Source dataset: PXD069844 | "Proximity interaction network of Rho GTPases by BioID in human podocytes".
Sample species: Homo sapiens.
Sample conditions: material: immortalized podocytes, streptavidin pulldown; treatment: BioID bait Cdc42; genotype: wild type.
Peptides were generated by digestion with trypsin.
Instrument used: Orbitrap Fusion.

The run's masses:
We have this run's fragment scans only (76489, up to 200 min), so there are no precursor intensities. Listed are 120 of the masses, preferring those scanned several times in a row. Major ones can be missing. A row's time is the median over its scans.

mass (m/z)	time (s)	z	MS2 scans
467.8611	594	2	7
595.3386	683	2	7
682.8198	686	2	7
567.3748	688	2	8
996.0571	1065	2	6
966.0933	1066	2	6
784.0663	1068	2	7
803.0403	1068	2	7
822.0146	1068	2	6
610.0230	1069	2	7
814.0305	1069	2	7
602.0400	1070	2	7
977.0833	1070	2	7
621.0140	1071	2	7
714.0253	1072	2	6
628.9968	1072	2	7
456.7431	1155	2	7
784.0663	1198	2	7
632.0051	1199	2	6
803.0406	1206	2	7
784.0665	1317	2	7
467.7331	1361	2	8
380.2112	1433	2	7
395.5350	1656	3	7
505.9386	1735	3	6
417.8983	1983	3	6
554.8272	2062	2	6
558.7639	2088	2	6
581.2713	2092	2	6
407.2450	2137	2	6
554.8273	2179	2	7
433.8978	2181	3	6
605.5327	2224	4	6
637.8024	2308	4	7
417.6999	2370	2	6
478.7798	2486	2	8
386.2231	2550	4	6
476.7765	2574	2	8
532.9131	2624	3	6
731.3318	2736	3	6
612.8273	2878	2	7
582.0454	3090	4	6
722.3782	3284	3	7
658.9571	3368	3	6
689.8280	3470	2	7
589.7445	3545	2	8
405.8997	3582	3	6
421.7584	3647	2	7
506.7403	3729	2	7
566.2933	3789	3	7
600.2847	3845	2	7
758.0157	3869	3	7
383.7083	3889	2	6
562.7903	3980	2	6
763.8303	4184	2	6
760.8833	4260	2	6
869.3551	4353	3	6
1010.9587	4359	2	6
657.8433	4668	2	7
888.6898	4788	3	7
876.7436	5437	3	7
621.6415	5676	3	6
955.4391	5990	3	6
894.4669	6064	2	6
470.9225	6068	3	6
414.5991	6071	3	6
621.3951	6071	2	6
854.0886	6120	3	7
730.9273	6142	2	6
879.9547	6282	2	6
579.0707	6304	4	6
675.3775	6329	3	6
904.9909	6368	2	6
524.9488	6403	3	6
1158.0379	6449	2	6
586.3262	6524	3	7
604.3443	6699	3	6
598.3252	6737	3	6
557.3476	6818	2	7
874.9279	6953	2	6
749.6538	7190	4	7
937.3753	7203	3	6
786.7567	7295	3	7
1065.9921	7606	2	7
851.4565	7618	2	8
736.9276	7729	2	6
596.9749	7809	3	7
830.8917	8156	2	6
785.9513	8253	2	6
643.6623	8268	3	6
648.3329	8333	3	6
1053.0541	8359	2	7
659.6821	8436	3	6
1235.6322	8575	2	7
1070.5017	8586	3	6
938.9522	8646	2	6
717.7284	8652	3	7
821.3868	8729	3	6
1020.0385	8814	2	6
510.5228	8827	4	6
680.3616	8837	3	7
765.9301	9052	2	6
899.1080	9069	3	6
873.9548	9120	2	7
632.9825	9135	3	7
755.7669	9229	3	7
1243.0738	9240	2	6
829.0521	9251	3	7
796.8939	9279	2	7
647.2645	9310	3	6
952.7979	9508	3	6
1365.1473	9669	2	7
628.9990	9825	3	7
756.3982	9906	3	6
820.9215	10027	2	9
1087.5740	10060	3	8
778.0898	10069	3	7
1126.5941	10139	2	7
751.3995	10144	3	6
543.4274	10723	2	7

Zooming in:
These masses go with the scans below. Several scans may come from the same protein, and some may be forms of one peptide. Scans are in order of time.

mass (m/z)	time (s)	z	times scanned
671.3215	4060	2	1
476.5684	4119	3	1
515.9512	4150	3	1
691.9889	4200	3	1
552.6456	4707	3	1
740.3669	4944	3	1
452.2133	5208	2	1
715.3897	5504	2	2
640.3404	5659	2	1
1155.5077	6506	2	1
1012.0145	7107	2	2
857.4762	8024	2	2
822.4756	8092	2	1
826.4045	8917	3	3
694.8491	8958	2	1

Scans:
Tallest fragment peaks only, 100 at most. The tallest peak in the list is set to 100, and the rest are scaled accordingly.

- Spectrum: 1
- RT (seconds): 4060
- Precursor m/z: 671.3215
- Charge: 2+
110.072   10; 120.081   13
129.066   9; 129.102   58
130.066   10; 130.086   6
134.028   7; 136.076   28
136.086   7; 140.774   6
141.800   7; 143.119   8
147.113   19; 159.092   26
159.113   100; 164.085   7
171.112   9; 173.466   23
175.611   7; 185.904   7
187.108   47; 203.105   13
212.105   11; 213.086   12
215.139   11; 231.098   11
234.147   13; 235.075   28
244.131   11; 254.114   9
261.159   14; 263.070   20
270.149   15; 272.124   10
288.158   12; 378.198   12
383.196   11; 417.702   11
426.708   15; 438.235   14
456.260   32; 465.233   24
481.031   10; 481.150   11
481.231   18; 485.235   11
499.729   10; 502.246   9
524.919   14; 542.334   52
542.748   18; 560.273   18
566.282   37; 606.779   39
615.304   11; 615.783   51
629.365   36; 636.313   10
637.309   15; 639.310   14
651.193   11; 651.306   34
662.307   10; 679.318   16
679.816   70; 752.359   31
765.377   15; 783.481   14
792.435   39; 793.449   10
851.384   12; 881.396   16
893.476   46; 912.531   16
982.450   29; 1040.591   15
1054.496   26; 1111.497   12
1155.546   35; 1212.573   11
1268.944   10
Potential peptides:
* SVTC(cm)TYSPALNK	confident, 99%
From: Cellular tumor antigen p53 (TP53, P04637)
Marked peaks: 129.102: y1-H2O, 130.086: y1-NH3, 136.076: imm(Y), 147.113: y1, 159.113: a2, 187.108: b2, 244.131: y2-NH3, 261.159: y2, 270.149: b3-H2O, 288.158: b3, 438.235: y8-H2O^2, 542.334: y5, 629.365: y6, 792.435: y7, 893.476: y8, 1054.496: y9, 1155.546: y10

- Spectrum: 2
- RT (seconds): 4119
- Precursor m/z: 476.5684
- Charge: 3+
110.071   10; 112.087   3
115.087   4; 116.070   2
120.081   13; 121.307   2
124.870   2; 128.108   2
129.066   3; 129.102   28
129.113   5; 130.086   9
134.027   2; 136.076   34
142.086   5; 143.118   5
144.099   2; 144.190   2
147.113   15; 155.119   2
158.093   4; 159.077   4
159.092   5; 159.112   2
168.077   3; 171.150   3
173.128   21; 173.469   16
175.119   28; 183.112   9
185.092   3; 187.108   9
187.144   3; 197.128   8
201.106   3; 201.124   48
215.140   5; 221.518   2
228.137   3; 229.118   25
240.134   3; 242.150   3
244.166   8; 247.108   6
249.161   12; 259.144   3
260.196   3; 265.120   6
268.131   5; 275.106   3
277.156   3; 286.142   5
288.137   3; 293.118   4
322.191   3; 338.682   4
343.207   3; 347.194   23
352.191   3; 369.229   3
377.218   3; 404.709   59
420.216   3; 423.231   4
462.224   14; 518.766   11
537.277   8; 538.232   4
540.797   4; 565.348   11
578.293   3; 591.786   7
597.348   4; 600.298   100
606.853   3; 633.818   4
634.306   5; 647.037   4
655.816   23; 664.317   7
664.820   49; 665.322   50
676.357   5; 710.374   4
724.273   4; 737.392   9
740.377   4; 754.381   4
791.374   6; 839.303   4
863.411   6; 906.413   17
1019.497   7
Potential peptides:
* VEYLDDRNTFR	confident, 99%
From: Cellular tumor antigen p53 (TP53, P04637)
Marked peaks: 112.087: imm(R-NH3), 120.081: imm(F), 129.113: imm(R), 136.076: imm(Y), 158.093: y1-NH3, 175.119: y1, 201.124: a2, 229.118: b2, 249.161: internal-YL-CO, 277.156: internal-YL, 322.191: y2, 338.682: y5-NH3^2, 347.194: y5^2, 404.709: y6^2, 423.231: y3, 462.224: y7^2, 518.766: y8^2, 537.277: y4, 591.786: y9-NH3^2, 600.298: y9^2, 655.816: y10-H2O^2, 664.820: y10^2, 665.322: y10^2 isotope, 676.357: y5-NH3, 791.374: y6-NH3, 906.413: y7-NH3, 1019.497: y8-NH3

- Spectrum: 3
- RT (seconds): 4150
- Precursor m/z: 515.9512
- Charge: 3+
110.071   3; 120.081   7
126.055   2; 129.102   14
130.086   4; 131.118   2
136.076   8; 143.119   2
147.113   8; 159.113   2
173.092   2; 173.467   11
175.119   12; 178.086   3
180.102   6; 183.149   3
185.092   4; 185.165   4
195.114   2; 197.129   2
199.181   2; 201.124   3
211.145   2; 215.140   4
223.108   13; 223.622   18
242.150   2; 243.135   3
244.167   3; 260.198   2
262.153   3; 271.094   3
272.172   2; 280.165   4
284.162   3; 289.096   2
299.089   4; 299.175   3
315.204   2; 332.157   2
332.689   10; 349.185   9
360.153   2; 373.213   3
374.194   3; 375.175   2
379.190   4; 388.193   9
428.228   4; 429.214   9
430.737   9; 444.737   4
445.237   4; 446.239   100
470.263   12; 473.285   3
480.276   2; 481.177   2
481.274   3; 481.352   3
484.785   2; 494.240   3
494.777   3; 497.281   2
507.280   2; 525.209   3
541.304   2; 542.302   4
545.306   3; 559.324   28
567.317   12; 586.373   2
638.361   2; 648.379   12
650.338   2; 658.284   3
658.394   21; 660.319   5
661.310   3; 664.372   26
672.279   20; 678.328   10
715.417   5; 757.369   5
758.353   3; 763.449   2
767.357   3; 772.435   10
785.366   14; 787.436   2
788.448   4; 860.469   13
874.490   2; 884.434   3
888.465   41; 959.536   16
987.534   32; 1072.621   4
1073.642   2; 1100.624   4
Potential peptides:
* SYSRPSPLVLPSSR	confident, 99%
From: USP6 N-terminal-like protein (USP6NL, Q92738)
Marked peaks: 136.076: imm(Y), 175.119: y1, 183.149: internal-PL-CO, 185.092: internal-PS, 211.145: internal-PL, 223.108: a2, 223.622: y4^2, 262.153: y2, 280.165: y5^2, 332.157: y3-NH3, 349.185: y3, 379.190: b7-H2O^2, 388.193: b7^2, 428.228: y4-H2O, 429.214: y4-NH3, 444.737: b8^2, 445.237: b8^2 isotope, 446.239: y4, 494.240: b4, 542.302: y5-NH3, 559.324: y5, 648.379: y12^2, 658.394: y6, 660.319: b6-H2O, 678.328: b6, 757.369: b7-H2O, 758.353: b7-NH3, 860.469: a8, 888.465: b8, 959.536: a9, 987.534: b9, 1072.621: a10, 1100.624: b10

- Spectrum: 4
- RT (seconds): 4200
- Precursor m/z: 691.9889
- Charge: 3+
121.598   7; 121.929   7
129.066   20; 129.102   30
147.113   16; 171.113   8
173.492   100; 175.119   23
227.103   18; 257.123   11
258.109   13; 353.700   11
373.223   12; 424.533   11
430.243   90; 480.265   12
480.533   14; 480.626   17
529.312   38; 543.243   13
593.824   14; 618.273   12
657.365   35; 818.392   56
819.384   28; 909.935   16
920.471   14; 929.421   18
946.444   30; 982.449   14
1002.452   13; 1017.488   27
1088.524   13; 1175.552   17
Potential peptides:
* GAEPETGSAVSAAQC(cm)QVGPTR	confident, 99%
From: Translation initiation factor eIF2B subunit delta (EIF2B4, Q9UI10)
Marked peaks: 129.066: b2, 171.113: internal-AV, 175.119: y1, 227.103: internal-EP, 258.109: b3, 373.223: y3, 430.243: y4, 529.312: y5, 543.243: internal-PETGSA, 657.365: y6, 818.392: y7, 929.421: y8-NH3, 946.444: y8, 1017.488: y9, 1088.524: y10, 1175.552: y11

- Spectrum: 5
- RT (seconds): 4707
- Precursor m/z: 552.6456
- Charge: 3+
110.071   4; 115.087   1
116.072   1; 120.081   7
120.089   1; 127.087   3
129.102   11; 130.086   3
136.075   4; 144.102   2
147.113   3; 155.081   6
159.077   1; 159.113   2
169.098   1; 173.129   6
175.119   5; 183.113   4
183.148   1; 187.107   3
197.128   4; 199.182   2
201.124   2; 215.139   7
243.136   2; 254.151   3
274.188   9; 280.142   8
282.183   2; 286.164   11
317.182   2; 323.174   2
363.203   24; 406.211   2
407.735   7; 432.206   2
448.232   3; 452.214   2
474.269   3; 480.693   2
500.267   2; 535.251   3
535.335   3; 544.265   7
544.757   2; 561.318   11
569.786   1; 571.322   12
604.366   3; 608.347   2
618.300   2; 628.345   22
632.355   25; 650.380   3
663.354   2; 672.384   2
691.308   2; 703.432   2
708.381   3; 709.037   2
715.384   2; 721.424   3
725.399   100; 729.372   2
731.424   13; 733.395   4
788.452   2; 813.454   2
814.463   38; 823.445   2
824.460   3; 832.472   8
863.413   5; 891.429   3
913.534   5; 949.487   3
Potential peptides:
* AAHPALAVTVPGPAEVR	confident, 99%
From: USP6 N-terminal-like protein (USP6NL, Q92738)
Marked peaks: 110.071: imm(H), 115.087: a2, 127.087: internal-PG-CO, 155.081: internal-PG, 169.098: internal-PA, 173.129: internal-VT-CO, 175.119: y1, 183.113: internal-VT-H2O, 197.128: internal-VP, 201.124: internal-VT, 254.151: internal-VPG, 274.188: y2, 280.142: b3, 282.183: internal-PAL, 286.164: y5^2, 323.174: internal-PGPA, 363.203: y7^2, 407.735: b9-H2O^2, 448.232: b5, 452.214: internal-PGPAE, 474.269: y4, 561.318: b6, 571.322: y5, 628.345: y6, 632.355: b7, 703.432: a8, 725.399: y7, 731.424: b8, 814.463: b9-H2O, 824.460: y8, 832.472: b9, 913.534: b10-H2O

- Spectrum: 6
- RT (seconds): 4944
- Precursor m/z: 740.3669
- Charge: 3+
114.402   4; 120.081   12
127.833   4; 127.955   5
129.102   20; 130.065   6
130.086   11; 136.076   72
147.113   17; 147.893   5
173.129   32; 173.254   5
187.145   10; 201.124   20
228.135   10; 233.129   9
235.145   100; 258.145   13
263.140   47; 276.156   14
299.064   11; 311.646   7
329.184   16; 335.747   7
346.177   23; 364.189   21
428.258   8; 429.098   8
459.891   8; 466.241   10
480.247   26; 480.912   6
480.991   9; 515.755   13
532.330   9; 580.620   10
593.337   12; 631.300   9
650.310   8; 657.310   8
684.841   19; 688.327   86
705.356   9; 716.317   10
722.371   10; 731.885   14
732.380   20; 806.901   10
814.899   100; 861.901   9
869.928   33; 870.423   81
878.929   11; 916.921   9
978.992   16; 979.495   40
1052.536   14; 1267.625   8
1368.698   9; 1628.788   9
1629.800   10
Potential peptides:
* YVTVQPYTSQSKDEIGFEK	confident, 99%
From: SH3 and PX domain-containing protein 2A (SH3PXD2A, Q5TCZ1)
Marked peaks: 120.081: imm(F), 129.102: y1-H2O, 130.086: y1-NH3, 136.076: imm(Y), 147.113: y1, 173.129: internal-VT-CO, 201.124: internal-VT, 228.135: internal-VQ, 235.145: a2, 258.145: y2-H2O, 263.140: b2, 276.156: y2, 329.184: internal-TVQ, 346.177: b3-H2O, 364.189: b3, 480.247: y4, 593.337: y5, 684.841: y12^2, 705.356: y6-NH3, 722.371: y6, 814.899: y14^2, 869.928: y15-H2O^2, 870.423: b15^2, 878.929: y15^2, 978.992: y17^2, 1052.536: y9, 1267.625: y11, 1628.788: y14, 1629.800: y14 isotope

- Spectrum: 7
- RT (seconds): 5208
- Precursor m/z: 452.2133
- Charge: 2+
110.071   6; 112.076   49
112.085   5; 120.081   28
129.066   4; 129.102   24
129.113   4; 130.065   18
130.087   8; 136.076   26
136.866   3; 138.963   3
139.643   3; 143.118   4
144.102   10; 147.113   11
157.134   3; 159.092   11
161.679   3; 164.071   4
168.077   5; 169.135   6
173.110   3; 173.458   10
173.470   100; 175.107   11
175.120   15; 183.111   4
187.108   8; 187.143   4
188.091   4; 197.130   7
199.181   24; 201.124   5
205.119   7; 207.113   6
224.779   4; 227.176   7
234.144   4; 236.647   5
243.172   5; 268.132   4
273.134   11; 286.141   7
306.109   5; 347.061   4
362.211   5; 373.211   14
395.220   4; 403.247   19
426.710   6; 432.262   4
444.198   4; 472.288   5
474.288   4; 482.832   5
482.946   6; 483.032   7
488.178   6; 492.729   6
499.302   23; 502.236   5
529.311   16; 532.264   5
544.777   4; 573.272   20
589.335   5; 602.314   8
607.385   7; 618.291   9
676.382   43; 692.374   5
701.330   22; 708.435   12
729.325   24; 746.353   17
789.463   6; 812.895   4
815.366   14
Potential peptides: not identified

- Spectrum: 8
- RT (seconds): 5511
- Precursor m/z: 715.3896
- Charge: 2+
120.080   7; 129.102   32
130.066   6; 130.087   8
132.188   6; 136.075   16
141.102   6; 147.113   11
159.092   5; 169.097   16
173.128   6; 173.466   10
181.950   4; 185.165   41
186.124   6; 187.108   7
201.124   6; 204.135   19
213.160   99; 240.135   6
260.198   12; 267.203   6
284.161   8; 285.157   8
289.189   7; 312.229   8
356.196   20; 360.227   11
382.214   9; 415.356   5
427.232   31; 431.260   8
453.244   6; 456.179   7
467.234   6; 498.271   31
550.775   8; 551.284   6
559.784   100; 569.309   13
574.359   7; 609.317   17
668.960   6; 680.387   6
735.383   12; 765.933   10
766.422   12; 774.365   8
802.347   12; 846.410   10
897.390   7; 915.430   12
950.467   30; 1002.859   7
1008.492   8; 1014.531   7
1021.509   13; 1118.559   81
Potential peptides:
* LVVPASQC(cm)GSLIGK	confident, 99%
From: Poly(rC)-binding protein 2 (PCBP2, Q15366) (or a close relative)
Marked peaks: 129.102: y1-H2O, 130.087: y1-NH3, 141.102: internal-PA-CO, 147.113: y1, 169.097: internal-PA, 173.128: internal-SL-CO, 185.165: a2, 186.124: y2-H2O, 187.108: y2-NH3, 201.124: internal-SL, 204.135: y2, 213.160: b2, 312.229: b3, 550.775: y11-H2O^2, 559.784: y11^2, 574.359: y6, 609.317: y12^2, 735.383: y7, 846.410: y8-NH3, 950.467: y9, 1021.509: y10, 1118.559: y11

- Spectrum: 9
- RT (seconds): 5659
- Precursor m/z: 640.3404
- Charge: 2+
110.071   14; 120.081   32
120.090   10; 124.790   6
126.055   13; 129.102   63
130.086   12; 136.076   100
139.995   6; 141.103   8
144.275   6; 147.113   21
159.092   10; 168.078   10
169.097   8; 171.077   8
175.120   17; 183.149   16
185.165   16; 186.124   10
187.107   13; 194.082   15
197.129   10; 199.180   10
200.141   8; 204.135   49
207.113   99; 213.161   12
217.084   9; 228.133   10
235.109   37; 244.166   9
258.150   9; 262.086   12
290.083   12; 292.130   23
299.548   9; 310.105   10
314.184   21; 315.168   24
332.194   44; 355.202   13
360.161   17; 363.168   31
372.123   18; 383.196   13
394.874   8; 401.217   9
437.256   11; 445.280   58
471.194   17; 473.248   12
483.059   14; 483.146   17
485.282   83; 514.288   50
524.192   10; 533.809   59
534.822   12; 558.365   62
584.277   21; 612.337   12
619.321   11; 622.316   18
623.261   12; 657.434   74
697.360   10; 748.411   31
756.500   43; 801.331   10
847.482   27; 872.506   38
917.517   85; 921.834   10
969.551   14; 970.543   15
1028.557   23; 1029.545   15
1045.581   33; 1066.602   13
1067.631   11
Potential peptides:
* AYQC(cm)VVLLQGK	confident, 99%
From: Arginine--tRNA ligase, cytoplasmic (RARS1, P54136)
Marked peaks: 129.102: y1-H2O, 130.086: y1-NH3, 136.076: imm(Y), 147.113: y1, 185.165: internal-VL-CO, 186.124: y2-H2O, 187.107: y2-NH3, 204.135: y2, 207.113: a2, 213.161: internal-VL, 235.109: b2, 262.086: internal-QC(cm)-CO, 290.083: internal-QC(cm), 292.130: internal-YQ, 314.184: y3-H2O, 315.168: y3-NH3, 332.194: y3, 360.161: internal-C(cm)VV, 363.168: b3, 445.280: y4, 473.248: internal-C(cm)VVL, 558.365: y5, 657.434: y6, 756.500: y7, 917.517: y8, 1028.557: y9-NH3, 1045.581: y9

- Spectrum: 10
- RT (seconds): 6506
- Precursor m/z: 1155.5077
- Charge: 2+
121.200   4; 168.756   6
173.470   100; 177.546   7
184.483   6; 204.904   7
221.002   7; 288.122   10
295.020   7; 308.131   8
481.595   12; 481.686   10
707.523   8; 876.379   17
Potential peptides:
* VQTDAFVSNELDDPDDLQC(cm)K	possible, 60%
From: Translation initiation factor eIF2B subunit delta (EIF2B4, Q9UI10), if the peptide is right
Marked peaks: 308.131: y2, 876.379: y7

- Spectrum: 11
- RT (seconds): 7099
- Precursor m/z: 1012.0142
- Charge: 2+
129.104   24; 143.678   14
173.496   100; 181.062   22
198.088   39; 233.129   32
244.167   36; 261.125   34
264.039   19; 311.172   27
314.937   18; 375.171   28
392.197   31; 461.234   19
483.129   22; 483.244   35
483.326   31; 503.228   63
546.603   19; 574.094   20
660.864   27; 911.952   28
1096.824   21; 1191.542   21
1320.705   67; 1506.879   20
Potential peptides:
* SLPYNQPGTC(cm)YTLVALPK	possible, 60%
From: Coatomer subunit gamma-1 (COPG1, Q9Y678), if the peptide is right
Marked peaks: 129.104: y1-H2O, 244.167: y2, 461.234: b4, 911.952: y16^2, 1320.705: y12

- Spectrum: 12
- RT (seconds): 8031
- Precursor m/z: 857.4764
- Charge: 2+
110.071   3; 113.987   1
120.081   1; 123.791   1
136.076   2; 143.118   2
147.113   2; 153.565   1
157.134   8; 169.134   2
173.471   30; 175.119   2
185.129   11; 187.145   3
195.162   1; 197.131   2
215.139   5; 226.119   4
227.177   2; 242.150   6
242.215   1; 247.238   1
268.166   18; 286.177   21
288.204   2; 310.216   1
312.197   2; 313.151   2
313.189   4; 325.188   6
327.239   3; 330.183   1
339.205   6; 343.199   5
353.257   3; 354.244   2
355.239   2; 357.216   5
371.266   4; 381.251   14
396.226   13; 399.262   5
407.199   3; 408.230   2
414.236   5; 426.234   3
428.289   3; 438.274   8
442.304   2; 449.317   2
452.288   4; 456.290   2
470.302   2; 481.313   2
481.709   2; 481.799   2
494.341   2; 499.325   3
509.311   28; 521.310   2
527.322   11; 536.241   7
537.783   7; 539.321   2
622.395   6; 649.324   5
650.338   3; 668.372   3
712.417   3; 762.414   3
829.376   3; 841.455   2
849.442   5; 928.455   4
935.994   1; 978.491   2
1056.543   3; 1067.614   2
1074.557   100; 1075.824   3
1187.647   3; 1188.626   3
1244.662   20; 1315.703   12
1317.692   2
Potential peptides:
* AITIAGIPQSIIEC(cm)VK	confident, 99%
From: Poly(rC)-binding protein 2 (PCBP2, Q15366)
Marked peaks: 147.113: y1, 157.134: a2, 185.129: b2, 187.145: internal-IT-CO, 197.131: internal-IT-H2O, 215.139: internal-IT, 226.119: internal-PQ, 227.177: internal-II, 242.150: internal-IAG, 268.166: b3-H2O, 286.177: b3, 313.151: internal-PQS, 339.205: internal-IPQ, 343.199: internal-TIAG, 355.239: internal-IAGI, 371.266: a4, 381.251: b4-H2O, 396.226: internal-GIPQ, 399.262: b4, 407.199: y3, 442.304: a5, 452.288: b5-H2O, 470.302: b5, 499.325: a6, 509.311: b6-H2O, 527.322: b6, 536.241: y4, 537.783: y9^2, 539.321: internal-PQSII, 622.395: b7-H2O, 649.324: y5, 762.414: y6, 849.442: y7, 1056.543: y9-H2O, 1074.557: y9, 1187.647: y10, 1244.662: y11, 1315.703: y12

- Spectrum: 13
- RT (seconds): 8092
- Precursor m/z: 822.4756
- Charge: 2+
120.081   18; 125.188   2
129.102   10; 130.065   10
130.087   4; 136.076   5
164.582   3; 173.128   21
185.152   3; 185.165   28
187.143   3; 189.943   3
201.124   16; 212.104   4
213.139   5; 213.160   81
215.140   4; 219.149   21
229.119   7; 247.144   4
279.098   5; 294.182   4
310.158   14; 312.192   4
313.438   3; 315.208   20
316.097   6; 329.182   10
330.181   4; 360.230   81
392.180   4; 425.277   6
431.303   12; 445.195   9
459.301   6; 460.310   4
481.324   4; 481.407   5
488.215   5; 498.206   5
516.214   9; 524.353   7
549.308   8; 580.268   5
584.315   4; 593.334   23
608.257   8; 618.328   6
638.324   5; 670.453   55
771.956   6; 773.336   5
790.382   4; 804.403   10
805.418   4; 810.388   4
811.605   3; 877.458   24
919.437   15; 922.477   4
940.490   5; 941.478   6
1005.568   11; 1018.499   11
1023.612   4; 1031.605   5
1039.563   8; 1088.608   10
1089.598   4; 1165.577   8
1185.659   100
Potential peptides:
* IVFVPGC(cm)SIPLTIVK	probable, 90%
From: Arginine--tRNA ligase, cytoplasmic (RARS1, P54136)
Marked peaks: 120.081: imm(F), 129.102: y1-H2O, 130.087: y1-NH3, 173.128: internal-SI-CO, 185.165: a2, 201.124: internal-SI, 213.160: b2, 215.140: internal-LT, 219.149: internal-VF-CO, 247.144: internal-VF, 294.182: internal-PLT-H2O, 312.192: internal-PLT, 316.097: internal-PGC(cm), 360.230: b3, 425.277: internal-IPLT, 431.303: a4, 459.301: b4, 460.310: y4, 516.214: internal-PGC(cm)SI, 593.334: y11^2, 670.453: y6, 1088.608: y10, 1185.659: y11

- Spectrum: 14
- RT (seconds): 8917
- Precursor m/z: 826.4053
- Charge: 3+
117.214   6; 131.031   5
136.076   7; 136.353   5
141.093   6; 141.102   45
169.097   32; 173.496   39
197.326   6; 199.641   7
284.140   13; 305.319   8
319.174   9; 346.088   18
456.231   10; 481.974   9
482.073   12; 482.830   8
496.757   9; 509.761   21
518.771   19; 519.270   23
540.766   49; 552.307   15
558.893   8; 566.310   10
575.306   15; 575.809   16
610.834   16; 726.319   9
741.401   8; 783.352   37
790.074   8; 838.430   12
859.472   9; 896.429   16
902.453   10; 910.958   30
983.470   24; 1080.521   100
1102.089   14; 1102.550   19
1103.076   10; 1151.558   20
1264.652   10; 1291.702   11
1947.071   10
Potential peptides:
* (ac)-APPWVPAM(ox)GFTLAPSLGC(cm)FVGSR	probable, 90%
From: Translocator protein (TSPO, P30536)
Marked peaks: 319.174: y3, 540.766: y10^2, 575.306: b5-H2O, 726.319: y6, 783.352: y7, 896.429: y8, 983.470: y9, 1080.521: y10, 1151.558: y11, 1264.652: y12

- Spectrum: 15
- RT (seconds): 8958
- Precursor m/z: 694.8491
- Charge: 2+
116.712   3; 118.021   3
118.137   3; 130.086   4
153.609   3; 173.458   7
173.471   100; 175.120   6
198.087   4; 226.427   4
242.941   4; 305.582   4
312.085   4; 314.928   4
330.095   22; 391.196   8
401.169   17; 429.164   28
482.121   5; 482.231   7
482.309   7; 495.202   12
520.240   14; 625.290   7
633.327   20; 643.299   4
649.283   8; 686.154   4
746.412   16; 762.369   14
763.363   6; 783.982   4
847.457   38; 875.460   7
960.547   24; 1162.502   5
Potential peptides:
* (fo)-EGDVLTLLESER	probable, 90%
From: Small ribosomal subunit protein eS28 (RPS28, P62857)
Marked peaks: 175.120: y1, 312.085: b3-H2O, 330.095: b3, 391.196: y3, 401.169: a4, 429.164: b4, 520.240: y4, 625.290: b6-H2O, 633.327: y5, 643.299: b6, 746.412: y6, 847.457: y7, 960.547: y8

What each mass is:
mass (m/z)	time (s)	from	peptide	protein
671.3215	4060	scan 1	SVTC(cm)TYSPALNK	TP53
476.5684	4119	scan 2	VEYLDDRNTFR	TP53
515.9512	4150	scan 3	SYSRPSPLVLPSSR	USP6NL
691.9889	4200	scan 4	GAEPETGSAVSAAQC(cm)QVGPTR	EIF2B4
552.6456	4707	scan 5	AAHPALAVTVPGPAEVR	USP6NL
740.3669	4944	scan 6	YVTVQPYTSQSKDEIGFEK	SH3PXD2A
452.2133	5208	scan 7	unknown	-
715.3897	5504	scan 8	LVVPASQC(cm)GSLIGK	PCBP2 (or a close relative)
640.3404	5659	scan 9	AYQC(cm)VVLLQGK	RARS1
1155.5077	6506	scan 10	VQTDAFVSNELDDPDDLQC(cm)K (uncertain)	EIF2B4, if the peptide is right
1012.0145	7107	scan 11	SLPYNQPGTC(cm)YTLVALPK (uncertain)	COPG1, if the peptide is right
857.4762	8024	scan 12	AITIAGIPQSIIEC(cm)VK	PCBP2
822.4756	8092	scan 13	IVFVPGC(cm)SIPLTIVK	RARS1
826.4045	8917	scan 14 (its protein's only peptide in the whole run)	(ac)-APPWVPAM(ox)GFTLAPSLGC(cm)FVGSR	TSPO (rests on one peptide)
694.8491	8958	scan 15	(fo)-EGDVLTLLESER	RPS28

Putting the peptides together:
- Scans 1 and 2: 2 peptides of Cellular tumor antigen p53 (TP53, P04637). These scans cover residues 121-132 and 203-213 of its 393 residues.
- Scans 3 and 5: 2 peptides of USP6 N-terminal-like protein (USP6NL, Q92738). These scans cover residues 510-526 and 684-697 of its 828 residues.
- Scans 8 and 12: 2 peptides of Poly(rC)-binding protein 2 (PCBP2, Q15366). These scans cover residues 102-115 and 145-160 of its 365 residues. 1 of the peptides could also come from a close relative.
- Scans 9 and 13: 2 peptides of Arginine--tRNA ligase, cytoplasmic (RARS1, P54136). These scans cover residues 290-300 and 363-377 of its 660 residues.